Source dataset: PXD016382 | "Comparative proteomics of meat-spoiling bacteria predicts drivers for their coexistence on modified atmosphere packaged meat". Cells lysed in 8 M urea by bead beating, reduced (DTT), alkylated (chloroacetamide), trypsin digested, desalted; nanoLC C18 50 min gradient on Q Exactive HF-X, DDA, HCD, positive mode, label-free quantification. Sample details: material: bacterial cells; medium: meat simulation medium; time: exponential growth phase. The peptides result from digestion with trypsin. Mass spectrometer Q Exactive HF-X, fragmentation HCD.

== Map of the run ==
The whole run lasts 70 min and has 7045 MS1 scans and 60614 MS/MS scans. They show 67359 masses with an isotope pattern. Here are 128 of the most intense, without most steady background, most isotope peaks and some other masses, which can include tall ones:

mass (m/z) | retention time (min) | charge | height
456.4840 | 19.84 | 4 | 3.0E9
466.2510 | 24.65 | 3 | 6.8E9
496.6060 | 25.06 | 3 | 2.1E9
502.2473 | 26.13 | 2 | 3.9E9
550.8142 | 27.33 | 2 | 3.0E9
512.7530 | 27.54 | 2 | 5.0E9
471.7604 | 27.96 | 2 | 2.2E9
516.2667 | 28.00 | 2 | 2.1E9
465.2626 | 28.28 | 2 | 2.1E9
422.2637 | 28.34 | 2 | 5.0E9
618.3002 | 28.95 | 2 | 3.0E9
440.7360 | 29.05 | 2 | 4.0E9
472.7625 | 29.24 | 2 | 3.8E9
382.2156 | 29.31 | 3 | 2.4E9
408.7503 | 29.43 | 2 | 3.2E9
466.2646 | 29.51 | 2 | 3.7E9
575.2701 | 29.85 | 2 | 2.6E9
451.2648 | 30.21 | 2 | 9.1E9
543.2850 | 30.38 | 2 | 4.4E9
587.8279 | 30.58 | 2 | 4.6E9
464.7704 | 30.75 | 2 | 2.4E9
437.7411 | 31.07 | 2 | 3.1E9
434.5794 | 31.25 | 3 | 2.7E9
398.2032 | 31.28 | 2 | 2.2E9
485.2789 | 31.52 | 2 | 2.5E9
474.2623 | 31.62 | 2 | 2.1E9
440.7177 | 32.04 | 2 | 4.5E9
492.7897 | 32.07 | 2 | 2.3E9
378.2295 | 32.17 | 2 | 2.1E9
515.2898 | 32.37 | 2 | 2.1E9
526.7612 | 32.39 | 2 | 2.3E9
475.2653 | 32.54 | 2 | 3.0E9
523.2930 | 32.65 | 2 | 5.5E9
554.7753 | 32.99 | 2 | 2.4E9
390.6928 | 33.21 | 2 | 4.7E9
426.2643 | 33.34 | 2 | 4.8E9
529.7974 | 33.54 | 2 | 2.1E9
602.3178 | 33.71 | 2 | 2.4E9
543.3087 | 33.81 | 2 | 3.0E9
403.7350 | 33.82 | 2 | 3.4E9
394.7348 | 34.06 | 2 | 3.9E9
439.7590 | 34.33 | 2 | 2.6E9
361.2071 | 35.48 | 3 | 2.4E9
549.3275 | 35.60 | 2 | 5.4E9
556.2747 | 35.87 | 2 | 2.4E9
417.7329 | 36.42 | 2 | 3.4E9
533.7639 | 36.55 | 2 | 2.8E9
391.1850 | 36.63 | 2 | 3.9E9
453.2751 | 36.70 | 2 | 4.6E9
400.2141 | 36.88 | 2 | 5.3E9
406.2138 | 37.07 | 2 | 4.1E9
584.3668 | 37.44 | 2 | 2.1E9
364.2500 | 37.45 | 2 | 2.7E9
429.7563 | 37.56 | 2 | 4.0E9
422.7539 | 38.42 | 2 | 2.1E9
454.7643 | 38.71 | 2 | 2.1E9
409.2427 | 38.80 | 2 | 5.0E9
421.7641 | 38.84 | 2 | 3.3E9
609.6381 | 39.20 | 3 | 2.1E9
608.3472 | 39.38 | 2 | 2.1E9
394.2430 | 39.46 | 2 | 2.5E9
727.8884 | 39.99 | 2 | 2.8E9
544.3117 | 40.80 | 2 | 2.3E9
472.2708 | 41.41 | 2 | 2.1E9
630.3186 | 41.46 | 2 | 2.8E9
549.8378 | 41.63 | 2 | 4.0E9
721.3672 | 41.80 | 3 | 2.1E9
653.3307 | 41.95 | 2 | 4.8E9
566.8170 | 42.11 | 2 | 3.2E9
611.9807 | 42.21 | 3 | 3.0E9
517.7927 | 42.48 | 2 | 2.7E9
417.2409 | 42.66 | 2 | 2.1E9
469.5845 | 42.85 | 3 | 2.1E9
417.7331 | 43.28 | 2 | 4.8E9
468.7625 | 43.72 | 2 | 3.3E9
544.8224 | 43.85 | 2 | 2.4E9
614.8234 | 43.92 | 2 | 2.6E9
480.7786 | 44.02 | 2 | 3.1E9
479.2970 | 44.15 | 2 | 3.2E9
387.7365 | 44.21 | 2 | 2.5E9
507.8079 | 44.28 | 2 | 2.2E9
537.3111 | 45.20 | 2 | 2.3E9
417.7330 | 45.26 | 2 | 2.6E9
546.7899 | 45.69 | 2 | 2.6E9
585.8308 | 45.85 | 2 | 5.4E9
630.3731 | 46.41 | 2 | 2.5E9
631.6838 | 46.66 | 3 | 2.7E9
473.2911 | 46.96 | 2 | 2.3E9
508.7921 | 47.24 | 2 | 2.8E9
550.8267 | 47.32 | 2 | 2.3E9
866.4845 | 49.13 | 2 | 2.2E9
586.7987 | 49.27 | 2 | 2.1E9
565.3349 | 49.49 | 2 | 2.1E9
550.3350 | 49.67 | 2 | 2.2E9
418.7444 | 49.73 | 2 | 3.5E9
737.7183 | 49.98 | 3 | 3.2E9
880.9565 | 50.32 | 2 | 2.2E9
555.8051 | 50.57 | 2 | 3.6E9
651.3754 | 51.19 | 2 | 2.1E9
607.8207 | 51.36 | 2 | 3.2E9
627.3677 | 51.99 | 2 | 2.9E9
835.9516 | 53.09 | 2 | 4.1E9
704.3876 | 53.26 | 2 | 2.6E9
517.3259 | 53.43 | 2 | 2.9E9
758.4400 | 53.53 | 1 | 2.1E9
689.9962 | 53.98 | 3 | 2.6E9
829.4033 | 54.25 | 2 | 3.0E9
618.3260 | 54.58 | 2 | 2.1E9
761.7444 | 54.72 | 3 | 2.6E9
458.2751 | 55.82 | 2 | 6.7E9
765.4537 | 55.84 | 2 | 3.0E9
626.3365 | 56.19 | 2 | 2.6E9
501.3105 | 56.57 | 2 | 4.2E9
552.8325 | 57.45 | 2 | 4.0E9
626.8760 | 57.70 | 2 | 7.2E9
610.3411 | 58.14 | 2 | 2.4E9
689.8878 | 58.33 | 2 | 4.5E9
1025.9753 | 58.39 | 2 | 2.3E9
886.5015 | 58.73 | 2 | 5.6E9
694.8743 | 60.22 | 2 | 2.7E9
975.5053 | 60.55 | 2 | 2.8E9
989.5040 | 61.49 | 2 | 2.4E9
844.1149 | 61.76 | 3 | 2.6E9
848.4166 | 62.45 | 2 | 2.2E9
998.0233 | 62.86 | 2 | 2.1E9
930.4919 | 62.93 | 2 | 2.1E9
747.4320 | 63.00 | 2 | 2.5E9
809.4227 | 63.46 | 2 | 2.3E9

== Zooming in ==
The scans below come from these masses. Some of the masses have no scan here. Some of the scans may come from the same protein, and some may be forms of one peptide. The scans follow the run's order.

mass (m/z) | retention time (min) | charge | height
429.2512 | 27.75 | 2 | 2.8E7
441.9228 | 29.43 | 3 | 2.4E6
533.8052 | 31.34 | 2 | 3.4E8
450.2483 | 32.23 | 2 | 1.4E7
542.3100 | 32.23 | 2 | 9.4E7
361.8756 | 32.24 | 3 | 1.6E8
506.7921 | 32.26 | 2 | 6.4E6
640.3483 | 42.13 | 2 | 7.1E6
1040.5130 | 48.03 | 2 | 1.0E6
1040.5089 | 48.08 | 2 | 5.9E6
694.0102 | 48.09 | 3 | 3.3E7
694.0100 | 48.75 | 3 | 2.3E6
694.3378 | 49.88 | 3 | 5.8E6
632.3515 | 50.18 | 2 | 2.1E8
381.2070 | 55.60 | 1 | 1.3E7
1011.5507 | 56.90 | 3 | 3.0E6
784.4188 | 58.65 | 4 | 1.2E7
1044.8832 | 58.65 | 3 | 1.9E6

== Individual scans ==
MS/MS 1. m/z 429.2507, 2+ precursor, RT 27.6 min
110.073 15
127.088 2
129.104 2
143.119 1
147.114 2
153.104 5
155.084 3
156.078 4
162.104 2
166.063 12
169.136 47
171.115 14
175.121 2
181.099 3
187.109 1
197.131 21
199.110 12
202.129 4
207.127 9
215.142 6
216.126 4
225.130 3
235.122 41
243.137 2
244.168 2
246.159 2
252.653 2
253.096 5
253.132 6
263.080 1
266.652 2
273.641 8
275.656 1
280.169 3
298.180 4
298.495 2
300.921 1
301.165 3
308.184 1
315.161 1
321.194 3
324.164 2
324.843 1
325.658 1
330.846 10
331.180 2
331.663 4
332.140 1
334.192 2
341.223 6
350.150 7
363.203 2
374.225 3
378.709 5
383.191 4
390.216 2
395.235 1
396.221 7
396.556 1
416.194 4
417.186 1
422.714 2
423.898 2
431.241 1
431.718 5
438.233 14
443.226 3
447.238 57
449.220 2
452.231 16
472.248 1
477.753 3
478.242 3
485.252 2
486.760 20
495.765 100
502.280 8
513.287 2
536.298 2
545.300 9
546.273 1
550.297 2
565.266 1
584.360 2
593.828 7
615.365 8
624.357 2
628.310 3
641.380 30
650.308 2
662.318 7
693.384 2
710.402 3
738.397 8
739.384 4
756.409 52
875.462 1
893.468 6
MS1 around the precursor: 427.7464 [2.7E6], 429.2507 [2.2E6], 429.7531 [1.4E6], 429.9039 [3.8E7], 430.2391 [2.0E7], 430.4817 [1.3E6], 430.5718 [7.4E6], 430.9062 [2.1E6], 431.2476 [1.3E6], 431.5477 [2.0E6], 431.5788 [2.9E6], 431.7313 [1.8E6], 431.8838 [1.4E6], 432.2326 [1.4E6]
Top hit: EIIQQAR [85%]
Identified fragments:
m/z 175.121: y1
m/z 215.142: a2
m/z 243.137: b2
m/z 246.159: y2
m/z 308.184: y5^2
m/z 485.252: y4-17
m/z 502.280: y4
m/z 615.365: y5

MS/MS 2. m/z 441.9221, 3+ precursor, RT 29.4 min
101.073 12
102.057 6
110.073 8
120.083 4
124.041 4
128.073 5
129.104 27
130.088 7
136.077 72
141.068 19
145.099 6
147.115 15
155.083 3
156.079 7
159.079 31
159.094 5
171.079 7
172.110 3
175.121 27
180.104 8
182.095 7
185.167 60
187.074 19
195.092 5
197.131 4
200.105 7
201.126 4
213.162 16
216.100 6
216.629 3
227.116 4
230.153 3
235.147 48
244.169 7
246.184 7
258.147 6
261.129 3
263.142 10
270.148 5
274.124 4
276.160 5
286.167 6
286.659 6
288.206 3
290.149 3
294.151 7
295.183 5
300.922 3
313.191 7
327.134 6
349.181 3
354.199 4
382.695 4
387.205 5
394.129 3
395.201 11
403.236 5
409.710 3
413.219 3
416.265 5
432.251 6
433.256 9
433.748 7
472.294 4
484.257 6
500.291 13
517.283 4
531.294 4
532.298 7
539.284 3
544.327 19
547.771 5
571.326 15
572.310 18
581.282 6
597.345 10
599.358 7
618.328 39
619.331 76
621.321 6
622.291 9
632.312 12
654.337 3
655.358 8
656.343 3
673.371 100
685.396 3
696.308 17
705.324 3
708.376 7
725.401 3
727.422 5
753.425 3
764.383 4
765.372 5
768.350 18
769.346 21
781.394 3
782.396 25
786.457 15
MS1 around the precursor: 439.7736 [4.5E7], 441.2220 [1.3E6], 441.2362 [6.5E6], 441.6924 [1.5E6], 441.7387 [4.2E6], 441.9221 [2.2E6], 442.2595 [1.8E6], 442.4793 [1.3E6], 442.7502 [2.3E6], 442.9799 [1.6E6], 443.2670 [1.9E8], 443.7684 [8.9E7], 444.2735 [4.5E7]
Top hit: TREIVQIAHEK [90%]
Identified fragments:
m/z 101.073: immonium Q
m/z 102.057: immonium E
m/z 110.073: immonium H
m/z 129.104: y1-18
m/z 130.088: y1-17
m/z 147.115: y1
m/z 258.147: y2-18
m/z 276.160: y2
m/z 313.191: y8^3
m/z 354.199: y6-18^2
m/z 387.205: b3
m/z 413.219: y3
m/z 472.294: a4
m/z 484.257: y4
m/z 500.291: b4
m/z 597.345: y5
m/z 599.358: b5
m/z 708.376: y6-17
m/z 725.401: y6
m/z 727.422: b6
Looks chimeric with: VYSQLDR, 2+, precursor 440.74. Ions: y1 175.121, b2 263.142, y2 290.149, y3 403.236, y4 531.294, y5 618.328, y6 781.394

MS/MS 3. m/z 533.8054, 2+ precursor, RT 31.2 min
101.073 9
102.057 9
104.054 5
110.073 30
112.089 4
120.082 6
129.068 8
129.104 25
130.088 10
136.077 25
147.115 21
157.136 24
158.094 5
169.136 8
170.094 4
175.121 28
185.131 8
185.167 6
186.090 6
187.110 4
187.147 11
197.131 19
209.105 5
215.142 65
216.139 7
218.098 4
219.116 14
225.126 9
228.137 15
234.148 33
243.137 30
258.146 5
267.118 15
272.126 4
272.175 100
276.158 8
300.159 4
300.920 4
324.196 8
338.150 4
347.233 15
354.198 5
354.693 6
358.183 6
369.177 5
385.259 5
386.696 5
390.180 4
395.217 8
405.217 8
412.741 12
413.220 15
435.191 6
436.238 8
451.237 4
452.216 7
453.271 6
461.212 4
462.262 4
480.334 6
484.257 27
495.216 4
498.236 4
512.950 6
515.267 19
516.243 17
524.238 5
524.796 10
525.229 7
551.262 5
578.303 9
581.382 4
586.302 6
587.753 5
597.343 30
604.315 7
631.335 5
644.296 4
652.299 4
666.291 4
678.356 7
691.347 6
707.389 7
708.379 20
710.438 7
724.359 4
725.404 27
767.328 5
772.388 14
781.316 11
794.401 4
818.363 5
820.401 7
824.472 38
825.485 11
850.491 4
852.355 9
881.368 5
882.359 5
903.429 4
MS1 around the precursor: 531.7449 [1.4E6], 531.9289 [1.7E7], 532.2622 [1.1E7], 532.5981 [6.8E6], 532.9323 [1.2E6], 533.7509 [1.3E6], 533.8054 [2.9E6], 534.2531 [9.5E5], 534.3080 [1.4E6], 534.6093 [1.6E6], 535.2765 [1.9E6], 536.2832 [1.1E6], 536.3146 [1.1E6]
Relative to scan 2, the neutral mass is about 257.15 Da lighter. Shared peaks include scan 2's y1, y2, y3, y4, y5 and y6. Shifted by that mass: that scan's b4 to 243.137 (b2 here).
Top hit: EIVQIAHEK [99%]
Identified fragments:
m/z 101.073: immonium Q
m/z 102.057: a1
m/z 110.073: immonium H
m/z 129.104: y1-18
m/z 130.088: y1-17
m/z 147.115: y1
m/z 215.142: a2
m/z 225.126: b2-18
m/z 243.137: b2
m/z 258.146: y2-18
m/z 276.158: y2
m/z 324.196: b3-18
m/z 338.150: internal AHE
m/z 354.198: y6-18^2
m/z 354.693: y6-17^2
m/z 412.741: y7^2
m/z 413.220: y3
m/z 451.237: internal IAHE
m/z 484.257: y4
m/z 524.796: parent-18^2
m/z 597.343: y5
m/z 707.389: y6-18
m/z 708.379: y6-17
m/z 725.404: y6
m/z 824.472: y7

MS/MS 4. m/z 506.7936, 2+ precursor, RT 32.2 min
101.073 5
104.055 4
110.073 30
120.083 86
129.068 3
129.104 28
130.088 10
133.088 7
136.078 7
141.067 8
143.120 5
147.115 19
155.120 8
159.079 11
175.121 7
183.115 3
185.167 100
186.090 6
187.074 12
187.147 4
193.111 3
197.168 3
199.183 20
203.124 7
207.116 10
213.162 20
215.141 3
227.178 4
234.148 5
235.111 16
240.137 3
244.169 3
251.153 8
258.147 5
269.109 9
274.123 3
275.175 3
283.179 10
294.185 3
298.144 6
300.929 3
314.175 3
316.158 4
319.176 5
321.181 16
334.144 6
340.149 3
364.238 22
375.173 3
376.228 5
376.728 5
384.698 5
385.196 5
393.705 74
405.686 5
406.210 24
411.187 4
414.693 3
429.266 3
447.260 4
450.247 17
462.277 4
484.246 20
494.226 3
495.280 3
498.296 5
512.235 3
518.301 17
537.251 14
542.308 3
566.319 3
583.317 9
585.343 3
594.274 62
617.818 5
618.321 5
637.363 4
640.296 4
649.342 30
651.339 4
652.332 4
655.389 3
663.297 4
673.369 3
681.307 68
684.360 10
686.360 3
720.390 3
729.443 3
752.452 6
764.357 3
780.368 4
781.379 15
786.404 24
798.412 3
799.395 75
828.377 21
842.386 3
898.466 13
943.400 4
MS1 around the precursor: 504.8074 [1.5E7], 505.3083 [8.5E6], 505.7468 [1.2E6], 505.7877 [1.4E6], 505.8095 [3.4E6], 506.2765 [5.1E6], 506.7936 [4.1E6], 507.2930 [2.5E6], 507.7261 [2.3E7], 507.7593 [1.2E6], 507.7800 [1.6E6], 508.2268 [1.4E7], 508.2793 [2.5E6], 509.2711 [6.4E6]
Top hit: ILHMAATQK [99%]
Identified fragments:
m/z 101.073: immonium Q
m/z 104.055: immonium M
m/z 110.073: immonium H
m/z 129.104: y1-18
m/z 130.088: y1-17
m/z 147.115: y1
m/z 199.183: a2
m/z 227.178: b2
m/z 258.147: y2-17
m/z 274.123: internal MAA
m/z 275.175: y2
m/z 340.149: internal HMA
m/z 364.238: b3
m/z 375.173: internal MAAT
m/z 376.228: y3
m/z 384.698: y7-18^2
m/z 385.196: y7-17^2
m/z 393.705: y7^2
m/z 411.187: internal HMAA
m/z 447.260: y4
m/z 450.247: y8^2
m/z 495.280: b4
m/z 518.301: y5
m/z 566.319: b5
m/z 637.363: b6
m/z 649.342: y6
m/z 720.390: b7-18
m/z 786.404: y7

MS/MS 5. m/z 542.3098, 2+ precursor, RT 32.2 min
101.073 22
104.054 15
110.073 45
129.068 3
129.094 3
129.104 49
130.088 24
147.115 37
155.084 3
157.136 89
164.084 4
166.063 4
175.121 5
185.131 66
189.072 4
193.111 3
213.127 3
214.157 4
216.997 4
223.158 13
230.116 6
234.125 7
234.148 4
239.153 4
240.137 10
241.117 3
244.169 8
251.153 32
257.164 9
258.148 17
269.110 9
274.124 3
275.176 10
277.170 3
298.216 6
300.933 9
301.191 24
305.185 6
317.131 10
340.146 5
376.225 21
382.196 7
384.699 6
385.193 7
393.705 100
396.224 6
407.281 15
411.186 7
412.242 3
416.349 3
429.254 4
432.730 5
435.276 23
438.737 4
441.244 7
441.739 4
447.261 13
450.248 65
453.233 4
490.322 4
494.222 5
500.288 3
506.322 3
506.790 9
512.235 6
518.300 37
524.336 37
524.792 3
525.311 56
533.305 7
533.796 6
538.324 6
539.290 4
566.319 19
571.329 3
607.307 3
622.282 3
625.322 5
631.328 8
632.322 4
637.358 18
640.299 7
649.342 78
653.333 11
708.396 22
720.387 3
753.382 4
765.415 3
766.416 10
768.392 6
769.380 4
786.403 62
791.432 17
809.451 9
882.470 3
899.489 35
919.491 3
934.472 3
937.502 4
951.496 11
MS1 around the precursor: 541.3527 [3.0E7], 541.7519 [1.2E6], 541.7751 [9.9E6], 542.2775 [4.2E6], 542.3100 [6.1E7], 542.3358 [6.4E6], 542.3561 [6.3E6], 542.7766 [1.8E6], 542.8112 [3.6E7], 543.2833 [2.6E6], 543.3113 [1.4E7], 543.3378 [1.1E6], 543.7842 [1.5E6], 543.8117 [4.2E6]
Against scan 4, this peptide measures about 71.03 Da heavier. The two peak together, so the shorter may have broken off the longer in the ion source. Recurring here: that scan's y2, y3, y4, y5, y6, y7, y7^2 and y8^2. Moved by the same mass: scan 4's b2 to 298.216 (b3 here), b3 to 435.276 (b4 here), b4 to 566.319 (b5 here), b5 to 637.358 (b6 here), b6 to 708.396 (b7 here).
Top hit: AILHMAATQK [99%]
Identified fragments:
m/z 101.073: immonium Q
m/z 104.054: immonium M
m/z 110.073: immonium H
m/z 129.104: y1-18
m/z 130.088: y1-17
m/z 147.115: y1
m/z 157.136: a2
m/z 185.131: b2
m/z 223.158: internal LH-28
m/z 230.116: internal TQ
m/z 241.117: internal HM-28
m/z 251.153: internal LH
m/z 257.164: y2-18
m/z 258.148: y2-17
m/z 269.110: internal HM
m/z 274.124: internal MAA
m/z 275.176: y2
m/z 298.216: b3
m/z 340.146: internal HMA
m/z 376.225: y3
m/z 382.196: internal LHM
m/z 384.699: y7-18^2
m/z 385.193: y7-17^2
m/z 393.705: y7^2
m/z 396.224: b8-18^2
m/z 407.281: a4
m/z 411.186: internal HMAA
m/z 429.254: y4-18
m/z 435.276: b4
m/z 441.244: y8-18^2
m/z 441.739: y8-17^2
m/z 447.261: y4
m/z 450.248: y8^2
m/z 453.233: internal LHMA
m/z 500.288: y5-18
m/z 506.790: y9^2
m/z 518.300: y5
m/z 533.305: parent-18^2
m/z 533.796: parent-17^2
m/z 538.324: a5
m/z 566.319: b5
m/z 631.328: y6-18
m/z 632.322: y6-17
m/z 637.358: b6
m/z 649.342: y6
m/z 708.396: b7
m/z 768.392: y7-18
m/z 769.380: y7-17
m/z 786.403: y7
m/z 791.432: b8-18
m/z 809.451: b8
m/z 882.470: y8-17
m/z 899.489: y8
m/z 919.491: b9-18
m/z 937.502: b9

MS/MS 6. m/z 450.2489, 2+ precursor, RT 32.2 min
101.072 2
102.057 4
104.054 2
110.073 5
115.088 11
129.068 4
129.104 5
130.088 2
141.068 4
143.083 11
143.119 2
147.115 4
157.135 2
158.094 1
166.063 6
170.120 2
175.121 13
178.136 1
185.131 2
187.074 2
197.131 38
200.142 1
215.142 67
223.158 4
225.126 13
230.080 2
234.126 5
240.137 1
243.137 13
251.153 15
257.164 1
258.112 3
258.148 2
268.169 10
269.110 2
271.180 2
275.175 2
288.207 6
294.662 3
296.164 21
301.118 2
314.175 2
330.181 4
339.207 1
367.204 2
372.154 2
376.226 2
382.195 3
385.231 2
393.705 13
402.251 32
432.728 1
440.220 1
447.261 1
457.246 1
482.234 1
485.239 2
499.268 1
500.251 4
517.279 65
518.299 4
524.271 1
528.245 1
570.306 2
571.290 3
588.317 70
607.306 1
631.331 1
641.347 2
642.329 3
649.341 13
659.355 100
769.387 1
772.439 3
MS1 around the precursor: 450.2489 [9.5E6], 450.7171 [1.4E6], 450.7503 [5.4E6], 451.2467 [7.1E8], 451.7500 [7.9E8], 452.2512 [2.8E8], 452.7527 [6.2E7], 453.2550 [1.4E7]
Against scan 4, the neutral mass is about 113.09 Da lighter. The two peak together, so the shorter may have broken off the longer in the ion source. The peaks in common include that scan's y1, y2, y3, y4, y5, y6 and y7^2. Shifted by that mass: scan 4's b3 to 251.153 (b2 here), b4 to 382.195 (b3 here), b6 to 524.271 (b5 here).
Top hit: LHMAATQK [90%]
Identified fragments:
m/z 101.072: immonium Q
m/z 104.054: immonium M
m/z 110.073: immonium H
m/z 129.104: y1-18
m/z 130.088: y1-17
m/z 147.115: y1
m/z 223.158: a2
m/z 251.153: b2
m/z 257.164: y2-18
m/z 258.148: y2-17
m/z 275.175: y2
m/z 376.226: y3
m/z 382.195: b3
m/z 393.705: y7^2
m/z 447.261: y4
m/z 518.299: y5
m/z 524.271: b5
m/z 607.306: b6-18
m/z 631.331: y6-18
m/z 649.341: y6

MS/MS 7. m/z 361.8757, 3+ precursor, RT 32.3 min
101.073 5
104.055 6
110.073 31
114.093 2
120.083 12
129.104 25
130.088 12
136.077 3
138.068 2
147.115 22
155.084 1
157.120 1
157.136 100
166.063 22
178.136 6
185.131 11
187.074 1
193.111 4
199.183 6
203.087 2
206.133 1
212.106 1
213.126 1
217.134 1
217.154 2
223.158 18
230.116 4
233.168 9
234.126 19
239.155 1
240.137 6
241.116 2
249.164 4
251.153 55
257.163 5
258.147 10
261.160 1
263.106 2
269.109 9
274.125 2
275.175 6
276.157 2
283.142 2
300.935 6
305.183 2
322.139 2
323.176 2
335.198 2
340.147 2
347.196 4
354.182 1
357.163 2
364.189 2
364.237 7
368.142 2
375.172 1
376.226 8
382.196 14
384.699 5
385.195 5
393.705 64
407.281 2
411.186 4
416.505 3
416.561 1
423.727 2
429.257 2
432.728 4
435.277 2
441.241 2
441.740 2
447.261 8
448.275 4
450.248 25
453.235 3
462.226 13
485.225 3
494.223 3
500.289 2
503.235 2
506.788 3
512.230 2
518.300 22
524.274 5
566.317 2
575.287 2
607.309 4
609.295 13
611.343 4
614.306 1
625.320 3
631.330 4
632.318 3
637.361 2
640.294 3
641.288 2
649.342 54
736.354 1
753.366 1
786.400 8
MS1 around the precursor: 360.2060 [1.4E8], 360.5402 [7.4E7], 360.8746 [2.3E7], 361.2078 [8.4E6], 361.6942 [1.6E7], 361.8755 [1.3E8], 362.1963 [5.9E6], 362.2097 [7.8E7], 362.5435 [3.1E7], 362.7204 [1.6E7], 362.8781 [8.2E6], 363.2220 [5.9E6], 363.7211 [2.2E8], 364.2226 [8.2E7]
Same neutral mass as scan 5, at another charge and at about the same time. Recurring here: scan 5's y3, y4, y5, y6, y7, y7^2, y8^2 and y9^2.
Top hit: AILHMAATQK [99%]
Identified fragments:
m/z 101.073: immonium Q
m/z 104.055: immonium M
m/z 110.073: immonium H
m/z 129.104: y1-18
m/z 130.088: y1-17
m/z 147.115: y1
m/z 157.136: a2
m/z 185.131: b2
m/z 203.087: internal MA
m/z 212.106: internal TQ-18
m/z 223.158: internal LH-28
m/z 230.116: internal TQ
m/z 241.116: internal HM-28
m/z 251.153: internal LH
m/z 257.163: y2-18
m/z 258.147: y2-17
m/z 269.109: internal HM
m/z 274.125: internal MAA
m/z 275.175: y2
m/z 340.147: internal HMA
m/z 364.237: internal ILH
m/z 375.172: internal MAAT
m/z 376.226: y3
m/z 382.196: internal LHM
m/z 384.699: y7-18^2
m/z 385.195: y7-17^2
m/z 393.705: y7^2
m/z 407.281: a4
m/z 411.186: internal HMAA
m/z 435.277: b4
m/z 441.241: y8-18^2
m/z 441.740: y8-18^2+i
m/z 447.261: y4
m/z 450.248: y8^2
m/z 453.235: internal LHMA
m/z 500.289: y5-18
m/z 506.788: y9^2
m/z 518.300: y5
m/z 566.317: b5
m/z 631.330: y6-18
m/z 632.318: y6-17
m/z 637.361: b6
m/z 649.342: y6
m/z 786.400: y7

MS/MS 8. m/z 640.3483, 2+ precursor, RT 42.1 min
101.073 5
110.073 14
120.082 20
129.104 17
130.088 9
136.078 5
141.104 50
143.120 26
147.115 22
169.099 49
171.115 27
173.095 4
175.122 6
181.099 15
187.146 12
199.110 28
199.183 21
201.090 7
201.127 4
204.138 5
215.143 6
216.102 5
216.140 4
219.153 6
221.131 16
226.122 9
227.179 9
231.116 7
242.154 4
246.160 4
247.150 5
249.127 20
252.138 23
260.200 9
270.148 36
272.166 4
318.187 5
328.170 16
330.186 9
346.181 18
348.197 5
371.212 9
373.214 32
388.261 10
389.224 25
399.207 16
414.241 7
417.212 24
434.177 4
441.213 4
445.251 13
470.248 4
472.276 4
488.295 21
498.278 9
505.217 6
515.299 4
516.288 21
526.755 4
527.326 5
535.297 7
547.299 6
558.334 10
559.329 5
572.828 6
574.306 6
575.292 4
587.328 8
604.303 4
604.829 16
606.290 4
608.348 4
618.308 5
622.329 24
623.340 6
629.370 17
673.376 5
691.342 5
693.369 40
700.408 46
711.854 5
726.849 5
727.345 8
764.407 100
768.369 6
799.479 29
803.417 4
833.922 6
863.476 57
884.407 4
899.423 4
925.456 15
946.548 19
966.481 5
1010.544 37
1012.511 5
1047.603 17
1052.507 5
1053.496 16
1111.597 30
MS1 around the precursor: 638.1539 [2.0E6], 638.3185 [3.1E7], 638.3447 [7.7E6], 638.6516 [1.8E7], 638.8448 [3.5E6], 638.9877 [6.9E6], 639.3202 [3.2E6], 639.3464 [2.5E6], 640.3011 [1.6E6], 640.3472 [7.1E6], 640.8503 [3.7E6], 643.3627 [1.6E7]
Top hit: APTFVAASM[+15.9949]GAIK [99%]
Identified fragments:
m/z 120.082: immonium F
m/z 129.104: y1-18
m/z 130.088: y1-17
m/z 141.104: a2
m/z 143.120: internal VA-28
m/z 147.115: y1
m/z 169.099: b2
m/z 171.115: internal VA
m/z 181.099: internal PT-18
m/z 199.110: internal PT
m/z 219.153: internal FV-28
m/z 221.131: internal TF-28
m/z 231.116: internal TF-18
m/z 242.154: a3
m/z 247.150: internal FV
m/z 249.127: internal TF
m/z 252.138: b3-18
m/z 260.200: y2
m/z 270.148: b3
m/z 318.187: internal FVA
m/z 328.170: internal PTF-18
m/z 330.186: internal TFV-18
m/z 346.181: internal PTF
m/z 348.197: internal TFV
m/z 388.261: y4
m/z 389.224: internal FVAA
m/z 399.207: b4-18
m/z 445.251: internal PTFV
m/z 488.295: a5
m/z 498.278: b5-18
m/z 516.288: b5
m/z 535.297: y5
m/z 547.299: y11-18^2
m/z 558.334: y6-64
m/z 559.329: a6
m/z 572.828: y12-64^2
m/z 587.328: b6
m/z 604.829: y12^2
m/z 608.348: parent-64^2
m/z 622.329: y6
m/z 629.370: y7-64
m/z 693.369: y7
m/z 700.408: y8-64
m/z 764.407: y8
m/z 799.479: y9-64
m/z 863.476: y9
m/z 946.548: y10-64
m/z 1010.544: y10
m/z 1047.603: y11-64
m/z 1111.597: y11

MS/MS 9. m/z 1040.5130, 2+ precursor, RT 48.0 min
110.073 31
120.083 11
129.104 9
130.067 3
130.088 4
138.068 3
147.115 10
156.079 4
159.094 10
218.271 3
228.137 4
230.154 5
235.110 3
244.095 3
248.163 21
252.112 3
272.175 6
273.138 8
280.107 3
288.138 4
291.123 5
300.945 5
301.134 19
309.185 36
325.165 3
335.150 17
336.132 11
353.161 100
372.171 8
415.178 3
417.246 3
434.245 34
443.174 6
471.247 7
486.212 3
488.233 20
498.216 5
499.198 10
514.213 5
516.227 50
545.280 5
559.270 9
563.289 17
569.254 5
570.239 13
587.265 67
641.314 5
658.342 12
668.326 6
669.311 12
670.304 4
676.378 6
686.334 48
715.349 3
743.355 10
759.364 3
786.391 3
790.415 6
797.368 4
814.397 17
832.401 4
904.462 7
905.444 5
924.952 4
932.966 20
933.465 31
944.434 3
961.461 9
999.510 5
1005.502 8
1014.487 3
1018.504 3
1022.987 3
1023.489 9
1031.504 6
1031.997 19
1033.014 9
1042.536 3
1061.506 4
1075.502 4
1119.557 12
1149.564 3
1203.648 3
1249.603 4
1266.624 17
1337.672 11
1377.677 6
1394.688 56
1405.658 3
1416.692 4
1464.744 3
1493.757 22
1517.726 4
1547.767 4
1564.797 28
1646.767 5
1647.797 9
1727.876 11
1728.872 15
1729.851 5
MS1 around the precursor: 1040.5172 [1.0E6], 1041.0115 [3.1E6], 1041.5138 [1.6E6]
Top hit: TNHYAVGAFNTNNLEWTK [98%]
Identified fragments:
m/z 110.073: immonium H
m/z 120.083: immonium F
m/z 129.104: y1-18
m/z 130.088: y1-17
m/z 147.115: y1
m/z 159.094: immonium W
m/z 228.137: internal NL
m/z 230.154: y2-18
m/z 235.110: internal YA
m/z 248.163: y2
m/z 252.112: internal NH
m/z 273.138: internal HY-28
m/z 288.138: internal WT
m/z 301.134: internal HY
m/z 325.165: a3
m/z 335.150: b3-18
m/z 336.132: b3-17
m/z 353.161: b3
m/z 372.171: internal HYA
m/z 415.178: internal NHY
m/z 434.245: y3
m/z 486.212: internal NHYA
m/z 488.233: a4
m/z 498.216: b4-18
m/z 499.198: b4-17
m/z 516.227: b4
m/z 545.280: y4-18
m/z 559.270: a5
m/z 563.289: y4
m/z 569.254: b5-18
m/z 570.239: b5-17
m/z 587.265: b5
m/z 658.342: a6
m/z 668.326: b6-18
m/z 669.311: b6-17
m/z 676.378: y5
m/z 686.334: b6
m/z 743.355: b7
m/z 759.364: b14^2
m/z 790.415: y6
m/z 797.368: b8-17
m/z 814.397: b8
m/z 904.462: y7
m/z 932.966: y16^2
m/z 933.465: a9
m/z 944.434: b9-17
m/z 961.461: b9
m/z 1005.502: y8
m/z 1031.504: parent-18^2
m/z 1031.997: parent-17^2
m/z 1075.502: b10
m/z 1119.557: y9
m/z 1249.603: y10-17
m/z 1266.624: y10
m/z 1337.672: y11
m/z 1394.688: y12
m/z 1493.757: y13
m/z 1517.726: b14
m/z 1547.767: y14-17
m/z 1564.797: y14
m/z 1646.767: b15
m/z 1727.876: y15
m/z 1728.872: y15+i

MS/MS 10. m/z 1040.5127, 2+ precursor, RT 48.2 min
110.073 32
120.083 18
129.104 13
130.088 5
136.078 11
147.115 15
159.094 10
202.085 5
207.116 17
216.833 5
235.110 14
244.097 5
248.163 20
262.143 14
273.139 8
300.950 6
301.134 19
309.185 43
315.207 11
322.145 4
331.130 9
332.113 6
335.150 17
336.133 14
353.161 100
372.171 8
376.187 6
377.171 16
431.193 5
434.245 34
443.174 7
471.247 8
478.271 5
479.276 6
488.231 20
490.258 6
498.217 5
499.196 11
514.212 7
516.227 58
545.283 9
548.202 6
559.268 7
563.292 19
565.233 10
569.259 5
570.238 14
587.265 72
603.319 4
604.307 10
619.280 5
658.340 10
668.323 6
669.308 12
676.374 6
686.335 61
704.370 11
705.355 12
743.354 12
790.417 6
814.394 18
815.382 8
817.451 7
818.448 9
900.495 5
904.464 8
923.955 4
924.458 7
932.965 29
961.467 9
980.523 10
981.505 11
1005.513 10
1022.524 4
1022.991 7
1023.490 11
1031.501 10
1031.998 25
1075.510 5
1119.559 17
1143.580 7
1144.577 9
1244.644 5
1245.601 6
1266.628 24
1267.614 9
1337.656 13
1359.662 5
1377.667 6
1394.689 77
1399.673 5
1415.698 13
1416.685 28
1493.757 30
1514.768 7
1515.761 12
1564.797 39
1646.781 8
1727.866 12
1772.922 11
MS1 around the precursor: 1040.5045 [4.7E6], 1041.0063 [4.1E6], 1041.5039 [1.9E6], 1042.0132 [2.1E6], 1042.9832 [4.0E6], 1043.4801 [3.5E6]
The same precursor as scan 9 and at about the same time. Recurring here: scan 9's y9, y10, y11, y12, y13, y14, y15 and y16^2.
Top hit: TNHYAVGAFNTNNLEWTK [98%]
Identified fragments:
m/z 110.073: immonium H
m/z 120.083: immonium F
m/z 129.104: y1-18
m/z 130.088: y1-17
m/z 136.078: immonium Y
m/z 147.115: y1
m/z 159.094: immonium W
m/z 207.116: internal YA-28
m/z 235.110: internal YA
m/z 248.163: y2
m/z 273.139: internal HY-28
m/z 301.134: internal HY
m/z 335.150: b3-18
m/z 336.133: b3-17
m/z 353.161: b3
m/z 372.171: internal HYA
m/z 434.245: y3
m/z 488.231: a4
m/z 498.217: b4-18
m/z 499.196: b4-17
m/z 516.227: b4
m/z 545.283: y4-18
m/z 559.268: a5
m/z 563.292: y4
m/z 569.259: b5-18
m/z 570.238: b5-17
m/z 587.265: b5
m/z 658.340: a6
m/z 668.323: b6-18
m/z 669.308: b6-17
m/z 676.374: y5
m/z 686.335: b6
m/z 743.354: b7
m/z 790.417: y6
m/z 814.394: b8
m/z 815.382: b15-17^2
m/z 904.464: y7
m/z 923.955: y16-18^2
m/z 924.458: y16-17^2
m/z 932.965: y16^2
m/z 961.467: b9
m/z 1005.513: y8
m/z 1031.501: parent-18^2
m/z 1031.998: parent-17^2
m/z 1075.510: b10
m/z 1119.559: y9
m/z 1266.628: y10
m/z 1337.656: y11
m/z 1377.667: y12-17
m/z 1394.689: y12
m/z 1493.757: y13
m/z 1564.797: y14
m/z 1646.781: b15
m/z 1727.866: y15

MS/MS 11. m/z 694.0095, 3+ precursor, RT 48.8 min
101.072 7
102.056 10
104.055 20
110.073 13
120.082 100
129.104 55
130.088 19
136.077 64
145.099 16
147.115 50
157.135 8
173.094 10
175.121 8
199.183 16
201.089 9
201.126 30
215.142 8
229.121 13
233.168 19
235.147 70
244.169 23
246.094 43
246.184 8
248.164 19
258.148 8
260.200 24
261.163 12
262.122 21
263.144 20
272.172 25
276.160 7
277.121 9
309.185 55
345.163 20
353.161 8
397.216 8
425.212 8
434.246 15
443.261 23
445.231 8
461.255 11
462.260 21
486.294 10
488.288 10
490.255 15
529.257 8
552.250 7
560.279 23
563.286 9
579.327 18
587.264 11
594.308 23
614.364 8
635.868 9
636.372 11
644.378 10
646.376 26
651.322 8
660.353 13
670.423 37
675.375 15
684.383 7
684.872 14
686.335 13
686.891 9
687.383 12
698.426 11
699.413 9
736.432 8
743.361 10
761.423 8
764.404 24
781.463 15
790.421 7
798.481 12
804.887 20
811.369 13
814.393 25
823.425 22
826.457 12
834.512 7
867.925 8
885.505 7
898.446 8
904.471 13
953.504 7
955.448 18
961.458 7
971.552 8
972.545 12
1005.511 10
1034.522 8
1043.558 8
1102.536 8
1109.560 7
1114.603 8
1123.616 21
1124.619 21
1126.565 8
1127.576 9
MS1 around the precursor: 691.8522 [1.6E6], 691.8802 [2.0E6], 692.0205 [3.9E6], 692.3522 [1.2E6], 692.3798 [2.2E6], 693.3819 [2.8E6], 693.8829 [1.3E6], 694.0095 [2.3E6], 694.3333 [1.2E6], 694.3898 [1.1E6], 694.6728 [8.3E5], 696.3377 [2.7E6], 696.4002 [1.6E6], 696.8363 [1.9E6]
Same neutral mass as scan 10, at another charge. Shared peaks include scan 10's b9, y1, y2, y3, y4, y6, y7 and y8.
Top hit: TNHYAVGAFNTNNLEWTK [99%]
Identified fragments:
m/z 102.056: immonium E
m/z 110.073: immonium H
m/z 120.082: immonium F
m/z 129.104: y1-18
m/z 130.088: y1-17
m/z 136.077: immonium Y
m/z 147.115: y1
m/z 248.164: y2
m/z 353.161: b3
m/z 434.246: y3
m/z 529.257: b10-18^2
m/z 560.279: y9^2
m/z 563.286: y4
m/z 587.264: b5
m/z 686.335: b6
m/z 743.361: b7
m/z 790.421: y6
m/z 814.393: b8
m/z 904.471: y7
m/z 961.458: b9
m/z 1005.511: y8
m/z 1102.536: y9-17

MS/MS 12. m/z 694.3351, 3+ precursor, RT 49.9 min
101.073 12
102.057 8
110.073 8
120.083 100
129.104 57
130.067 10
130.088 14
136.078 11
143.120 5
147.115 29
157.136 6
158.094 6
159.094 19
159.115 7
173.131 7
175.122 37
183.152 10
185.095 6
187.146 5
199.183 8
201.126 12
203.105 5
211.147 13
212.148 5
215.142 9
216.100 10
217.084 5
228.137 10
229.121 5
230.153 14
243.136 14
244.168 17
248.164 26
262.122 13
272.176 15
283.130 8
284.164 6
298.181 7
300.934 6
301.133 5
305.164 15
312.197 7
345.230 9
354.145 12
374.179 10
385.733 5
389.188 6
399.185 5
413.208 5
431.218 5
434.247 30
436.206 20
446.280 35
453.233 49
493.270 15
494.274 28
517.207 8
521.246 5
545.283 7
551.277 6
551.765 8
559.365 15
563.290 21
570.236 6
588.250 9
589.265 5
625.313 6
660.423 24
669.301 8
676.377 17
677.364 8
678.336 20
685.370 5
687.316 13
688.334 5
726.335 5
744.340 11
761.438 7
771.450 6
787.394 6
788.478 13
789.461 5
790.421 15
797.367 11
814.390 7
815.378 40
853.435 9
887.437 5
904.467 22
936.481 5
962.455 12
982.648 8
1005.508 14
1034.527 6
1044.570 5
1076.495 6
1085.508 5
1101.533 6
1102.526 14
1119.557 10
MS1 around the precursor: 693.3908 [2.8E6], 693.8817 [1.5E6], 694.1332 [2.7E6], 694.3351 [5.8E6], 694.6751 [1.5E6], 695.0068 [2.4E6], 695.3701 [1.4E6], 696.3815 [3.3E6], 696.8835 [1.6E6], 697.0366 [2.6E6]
Against scan 9, this peptide measures about 0.97 Da heavier. Recurring here: scan 9's y2, y3, y4, y5, y6, y7, y8 and y9. Shifted by that mass: scan 9's b4 to 517.207, b5 to 588.250, b6 to 687.316, b7 to 744.340, b8 to 815.378.
Top hit: TN[+0.9840]HYAVGAFNTNNLEWTK [95%]
Identified fragments:
m/z 102.057: immonium E
m/z 110.073: immonium H
m/z 120.083: immonium F
m/z 129.104: y1-18
m/z 130.088: y1-17
m/z 136.078: immonium Y
m/z 147.115: y1
m/z 159.094: immonium W
m/z 215.142: internal LE-28
m/z 216.100: internal NT
m/z 217.084: b2
m/z 228.137: internal NL
m/z 230.153: y2-18
m/z 243.136: internal LE
m/z 248.164: y2
m/z 262.122: internal FN
m/z 301.133: internal HY
m/z 354.145: b3
m/z 399.185: b8-18^2
m/z 434.247: y3
m/z 517.207: b4
m/z 545.283: y4-18
m/z 551.277: y9-18^2
m/z 551.765: y9-17^2
m/z 563.290: y4
m/z 570.236: b5-18
m/z 588.250: b5
m/z 669.301: b6-18
m/z 676.377: y5
m/z 687.316: b6
m/z 688.334: parent-18^3
m/z 726.335: b7-18
m/z 744.340: b7
m/z 790.421: y6
m/z 797.367: b8-18
m/z 815.378: b8
m/z 887.437: y7-17
m/z 904.467: y7
m/z 962.455: b9
m/z 1005.508: y8
m/z 1076.495: b10
m/z 1102.526: y9-17
m/z 1119.557: y9

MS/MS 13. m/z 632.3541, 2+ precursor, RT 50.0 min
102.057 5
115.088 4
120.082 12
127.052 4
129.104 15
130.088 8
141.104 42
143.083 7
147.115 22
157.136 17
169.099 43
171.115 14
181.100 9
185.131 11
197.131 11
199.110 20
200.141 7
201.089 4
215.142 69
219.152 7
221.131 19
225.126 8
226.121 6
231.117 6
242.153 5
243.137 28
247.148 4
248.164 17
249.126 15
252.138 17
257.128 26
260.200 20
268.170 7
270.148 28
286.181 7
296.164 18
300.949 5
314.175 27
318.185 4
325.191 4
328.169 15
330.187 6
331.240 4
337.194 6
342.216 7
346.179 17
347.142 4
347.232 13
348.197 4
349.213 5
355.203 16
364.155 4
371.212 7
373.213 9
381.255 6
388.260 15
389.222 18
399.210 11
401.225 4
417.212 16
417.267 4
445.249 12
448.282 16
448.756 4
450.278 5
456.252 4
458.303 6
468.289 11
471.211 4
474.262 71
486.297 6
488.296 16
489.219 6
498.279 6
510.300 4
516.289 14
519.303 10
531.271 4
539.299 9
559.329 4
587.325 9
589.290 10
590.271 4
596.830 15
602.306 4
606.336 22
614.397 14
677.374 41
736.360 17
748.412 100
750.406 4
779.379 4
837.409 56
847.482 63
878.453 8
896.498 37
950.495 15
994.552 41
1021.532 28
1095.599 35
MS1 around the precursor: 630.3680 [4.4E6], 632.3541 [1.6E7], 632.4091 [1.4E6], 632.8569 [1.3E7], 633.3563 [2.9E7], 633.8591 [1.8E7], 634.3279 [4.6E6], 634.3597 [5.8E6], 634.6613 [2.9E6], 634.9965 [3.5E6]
Against scan 8, the neutral mass is about 15.99 Da lighter. Recurring here: scan 8's b2, b3, b5, b6, y1, y2 and y4. Shifted by that mass: scan 8's y5 to 519.303, y6 to 606.336, y7 to 677.374, y8 to 748.412, y9 to 847.482.
Top hit: APTFVAASMGAIK [90%]
Identified fragments:
m/z 115.088: internal AA-28
m/z 120.082: immonium F
m/z 129.104: y1-18
m/z 130.088: y1-17
m/z 141.104: a2
m/z 143.083: internal AA
m/z 147.115: y1
m/z 157.136: internal AI-28
m/z 169.099: b2
m/z 171.115: internal VA
m/z 181.100: internal PT-18
m/z 185.131: internal AI
m/z 199.110: internal PT
m/z 219.152: internal FV-28
m/z 221.131: internal TF-28
m/z 231.117: internal TF-18
m/z 242.153: a3
m/z 247.148: internal FV
m/z 249.126: internal TF
m/z 252.138: b3-18
m/z 260.200: y2
m/z 270.148: b3
m/z 318.185: internal FVA
m/z 328.169: internal PTF-18
m/z 330.187: y7-18^2
m/z 331.240: y3
m/z 346.179: internal PTF
m/z 347.142: internal ASMG
m/z 348.197: internal TFV
m/z 388.260: y4
m/z 389.222: internal FVAA
m/z 399.210: b4-18
m/z 445.249: internal PTFV
m/z 488.296: a5
m/z 498.279: b5-18
m/z 516.289: b5
m/z 519.303: y5
m/z 539.299: y11-18^2
m/z 559.329: a6
m/z 587.325: b6
m/z 596.830: y12^2
m/z 606.336: y6
m/z 677.374: y7
m/z 748.412: y8
m/z 847.482: y9
m/z 994.552: y10
m/z 1095.599: y11

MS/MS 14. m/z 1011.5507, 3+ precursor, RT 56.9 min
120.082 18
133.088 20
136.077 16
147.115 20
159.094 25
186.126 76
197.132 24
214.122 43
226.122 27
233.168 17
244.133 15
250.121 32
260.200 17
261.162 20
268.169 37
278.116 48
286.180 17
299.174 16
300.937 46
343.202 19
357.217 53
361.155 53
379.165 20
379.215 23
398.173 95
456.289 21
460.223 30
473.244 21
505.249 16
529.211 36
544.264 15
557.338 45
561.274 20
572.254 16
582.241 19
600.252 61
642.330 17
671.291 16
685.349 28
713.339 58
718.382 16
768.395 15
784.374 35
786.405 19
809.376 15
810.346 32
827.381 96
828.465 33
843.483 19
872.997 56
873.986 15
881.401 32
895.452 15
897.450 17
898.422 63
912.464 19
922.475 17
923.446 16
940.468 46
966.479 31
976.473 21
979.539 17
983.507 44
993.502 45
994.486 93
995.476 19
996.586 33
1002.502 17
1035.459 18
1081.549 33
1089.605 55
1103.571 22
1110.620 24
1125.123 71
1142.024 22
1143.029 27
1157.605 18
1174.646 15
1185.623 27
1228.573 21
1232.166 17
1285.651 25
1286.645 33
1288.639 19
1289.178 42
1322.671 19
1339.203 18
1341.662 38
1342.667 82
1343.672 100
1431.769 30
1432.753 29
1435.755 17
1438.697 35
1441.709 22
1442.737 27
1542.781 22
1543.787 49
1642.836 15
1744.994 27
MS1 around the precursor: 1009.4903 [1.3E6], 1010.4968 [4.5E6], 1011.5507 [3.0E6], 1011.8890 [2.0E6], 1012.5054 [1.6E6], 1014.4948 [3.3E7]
Top hit: LTAAVNDVAGYNVPIVLHGGSGVPDDQILK [90%]
Identified fragments:
m/z 136.077: immonium Y
m/z 147.115: y1
m/z 197.132: b2-18
m/z 260.200: y2
m/z 268.169: b3-18
m/z 286.180: b3
m/z 357.217: b4
m/z 456.289: b5
m/z 685.349: b7
m/z 718.382: y14^2
m/z 828.465: y7
m/z 872.997: y17^2
m/z 895.452: b10-17
m/z 912.464: b10
m/z 979.539: y19^2
m/z 1089.605: y21^2
m/z 1125.123: y22^2
m/z 1174.646: y23^2
m/z 1185.623: y12
m/z 1232.166: y24^2
m/z 1288.639: b13
m/z 1289.178: y25^2
m/z 1322.671: y13
m/z 1435.755: y14
m/z 1744.994: y17

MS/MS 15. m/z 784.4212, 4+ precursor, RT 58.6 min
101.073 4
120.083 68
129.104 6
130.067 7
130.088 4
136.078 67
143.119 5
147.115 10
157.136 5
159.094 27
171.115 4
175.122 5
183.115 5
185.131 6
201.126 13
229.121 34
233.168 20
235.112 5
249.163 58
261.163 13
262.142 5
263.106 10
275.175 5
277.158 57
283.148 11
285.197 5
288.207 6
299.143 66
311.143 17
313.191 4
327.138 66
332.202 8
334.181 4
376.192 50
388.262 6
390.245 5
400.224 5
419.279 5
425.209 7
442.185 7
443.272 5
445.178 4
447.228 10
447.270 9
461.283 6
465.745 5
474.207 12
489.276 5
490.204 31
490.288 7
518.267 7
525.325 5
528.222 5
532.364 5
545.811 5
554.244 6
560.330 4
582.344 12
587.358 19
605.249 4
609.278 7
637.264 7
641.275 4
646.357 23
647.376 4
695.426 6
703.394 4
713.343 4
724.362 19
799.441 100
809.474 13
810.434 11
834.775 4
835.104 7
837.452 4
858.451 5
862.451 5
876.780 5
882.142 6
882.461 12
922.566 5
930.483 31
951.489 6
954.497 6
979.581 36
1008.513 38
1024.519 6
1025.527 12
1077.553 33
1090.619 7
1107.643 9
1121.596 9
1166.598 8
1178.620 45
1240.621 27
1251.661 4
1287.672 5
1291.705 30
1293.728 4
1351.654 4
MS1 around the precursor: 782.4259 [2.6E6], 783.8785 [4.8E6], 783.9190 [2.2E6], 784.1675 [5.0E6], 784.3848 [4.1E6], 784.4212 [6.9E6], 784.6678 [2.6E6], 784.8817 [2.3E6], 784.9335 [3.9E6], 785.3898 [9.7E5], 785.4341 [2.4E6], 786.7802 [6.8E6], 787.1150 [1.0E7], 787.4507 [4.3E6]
Top hit: IDFLAAGIGNIHGAYPDNWQGLNLGHLQK picked at isotope +2 [98%]
Identified fragments:
m/z 101.073: immonium Q
m/z 120.083: immonium F
m/z 129.104: y1-18
m/z 130.088: y1-17
m/z 136.078: immonium Y
m/z 147.115: y1
m/z 159.094: immonium W
m/z 201.126: a2
m/z 229.121: b2
m/z 275.175: y2
m/z 313.191: internal LAAG
m/z 332.202: internal FLA
m/z 376.192: b3
m/z 388.262: y3
m/z 447.228: internal DFLA
m/z 461.283: a4
m/z 489.276: b4
m/z 490.288: y9^2
m/z 525.325: y4
m/z 545.811: y10-17^2
m/z 582.344: y5
m/z 641.275: internal PDNWQ
m/z 695.426: y6
m/z 809.474: y7
m/z 810.434: y14^2
m/z 834.775: y23^3
m/z 835.104: y23^3+i
m/z 858.451: y24^3
m/z 922.566: y8
m/z 979.581: y9
m/z 1024.519: y18^2
m/z 1090.619: y10-17
m/z 1107.643: y10
m/z 1166.598: y21^2
m/z 1251.661: y23^2
m/z 1293.728: y11

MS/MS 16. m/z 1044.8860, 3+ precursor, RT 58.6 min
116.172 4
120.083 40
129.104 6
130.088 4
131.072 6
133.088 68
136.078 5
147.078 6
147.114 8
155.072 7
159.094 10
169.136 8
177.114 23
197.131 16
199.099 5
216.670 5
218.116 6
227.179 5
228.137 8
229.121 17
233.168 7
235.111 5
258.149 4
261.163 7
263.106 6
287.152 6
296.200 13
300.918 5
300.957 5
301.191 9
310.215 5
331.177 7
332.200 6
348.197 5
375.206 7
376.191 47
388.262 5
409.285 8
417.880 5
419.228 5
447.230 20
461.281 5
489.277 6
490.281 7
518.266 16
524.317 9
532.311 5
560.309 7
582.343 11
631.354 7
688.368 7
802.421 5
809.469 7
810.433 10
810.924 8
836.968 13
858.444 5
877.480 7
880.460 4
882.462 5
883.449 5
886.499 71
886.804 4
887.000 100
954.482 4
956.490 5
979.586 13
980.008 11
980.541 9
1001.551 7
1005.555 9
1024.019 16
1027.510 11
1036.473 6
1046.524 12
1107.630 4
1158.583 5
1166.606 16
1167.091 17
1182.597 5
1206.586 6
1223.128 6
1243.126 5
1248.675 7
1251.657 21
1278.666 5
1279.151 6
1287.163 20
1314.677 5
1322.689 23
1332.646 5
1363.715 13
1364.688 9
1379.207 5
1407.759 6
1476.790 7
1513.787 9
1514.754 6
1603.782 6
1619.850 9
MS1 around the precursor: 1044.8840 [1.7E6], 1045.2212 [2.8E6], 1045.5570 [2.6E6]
Top hit: IDFLAAGIGNIHGAYPDNWQGLNLGHLQK [99%]
Identified fragments:
m/z 120.083: immonium F
m/z 129.104: y1-18
m/z 130.088: y1-17
m/z 136.078: immonium Y
m/z 147.114: y1
m/z 159.094: immonium W
m/z 228.137: internal GIG
m/z 229.121: b2
m/z 258.149: y2-17
m/z 332.200: internal FLA
m/z 348.197: a3
m/z 376.191: b3
m/z 388.262: y3
m/z 447.230: internal DFLA
m/z 461.281: a4
m/z 489.277: b4
m/z 490.281: y9^2
m/z 560.309: b5
m/z 582.343: y5
m/z 631.354: b6
m/z 688.368: b7
m/z 809.469: y7
m/z 810.433: y14^2
m/z 883.449: y15-17^2
m/z 979.586: y9
m/z 1107.630: y10
m/z 1166.606: y21^2
m/z 1223.128: y22^2
m/z 1243.126: y23-17^2
m/z 1251.657: y23^2
m/z 1278.666: y24-17^2
m/z 1287.163: y24^2
m/z 1322.689: y25^2
m/z 1364.688: b26-17^2
m/z 1379.207: y26^2
m/z 1407.759: y12
m/z 1513.787: b15
m/z 1619.850: y14

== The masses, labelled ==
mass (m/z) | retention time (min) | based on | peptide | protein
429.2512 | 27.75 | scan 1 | EIIQQAR | Fructose-bisphosphate aldolase class II (A0ABM9V7V5)
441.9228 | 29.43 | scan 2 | TREIVQIAHEK | Fructose-bisphosphate aldolase class II (A0ABM9V7V5)
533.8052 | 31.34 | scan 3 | EIVQIAHEK | Fructose-bisphosphate aldolase class II (A0ABM9V7V5)
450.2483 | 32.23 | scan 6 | LHMAATQK | Fructose-bisphosphate aldolase class II (A0ABM9V7V5)
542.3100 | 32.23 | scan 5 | AILHMAATQK | Fructose-bisphosphate aldolase class II (A0ABM9V7V5)
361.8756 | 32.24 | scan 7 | AILHMAATQK | Fructose-bisphosphate aldolase class II (A0ABM9V7V5)
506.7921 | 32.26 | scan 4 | ILHMAATQK | Fructose-bisphosphate aldolase class II (A0ABM9V7V5)
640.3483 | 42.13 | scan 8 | APTFVAASM[+15.9949]GAIK | Fructose-bisphosphate aldolase class II (A0ABM9V7V5)
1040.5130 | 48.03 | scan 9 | TNHYAVGAFNTNNLEWTK | Fructose-bisphosphate aldolase class II (A0ABM9V7V5)
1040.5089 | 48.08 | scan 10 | TNHYAVGAFNTNNLEWTK | Fructose-bisphosphate aldolase class II (A0ABM9V7V5)
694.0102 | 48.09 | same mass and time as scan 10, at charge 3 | TNHYAVGAFNTNNLEWTK | Fructose-bisphosphate aldolase class II (A0ABM9V7V5)
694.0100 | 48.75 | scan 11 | TNHYAVGAFNTNNLEWTK | Fructose-bisphosphate aldolase class II (A0ABM9V7V5)
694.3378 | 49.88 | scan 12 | TN[+0.9840]HYAVGAFNTNNLEWTK | Fructose-bisphosphate aldolase class II (A0ABM9V7V5)
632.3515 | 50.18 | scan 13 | APTFVAASMGAIK | Fructose-bisphosphate aldolase class II (A0ABM9V7V5)
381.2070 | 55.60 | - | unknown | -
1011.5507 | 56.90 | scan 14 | LTAAVNDVAGYNVPIVLHGGSGVPDDQILK | Fructose-bisphosphate aldolase class II (A0ABM9V7V5)
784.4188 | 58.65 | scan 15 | IDFLAAGIGNIHGAYPDNWQGLNLGHLQK picked at isotope +2 | Fructose-bisphosphate aldolase class II (A0ABM9V7V5)
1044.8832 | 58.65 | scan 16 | IDFLAAGIGNIHGAYPDNWQGLNLGHLQK | Fructose-bisphosphate aldolase class II (A0ABM9V7V5)

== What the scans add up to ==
- Scans 1, 2, 3, 4, 5, 6, 7, 8, 9, 10, 11, 12, 13, 14, 15 and 16: 10 peptides of Fructose-bisphosphate aldolase class II (C122C_1610, A0ABM9V7V5). These scans cover residues 8-55, 119-129 and 167-225 of its 295 residues.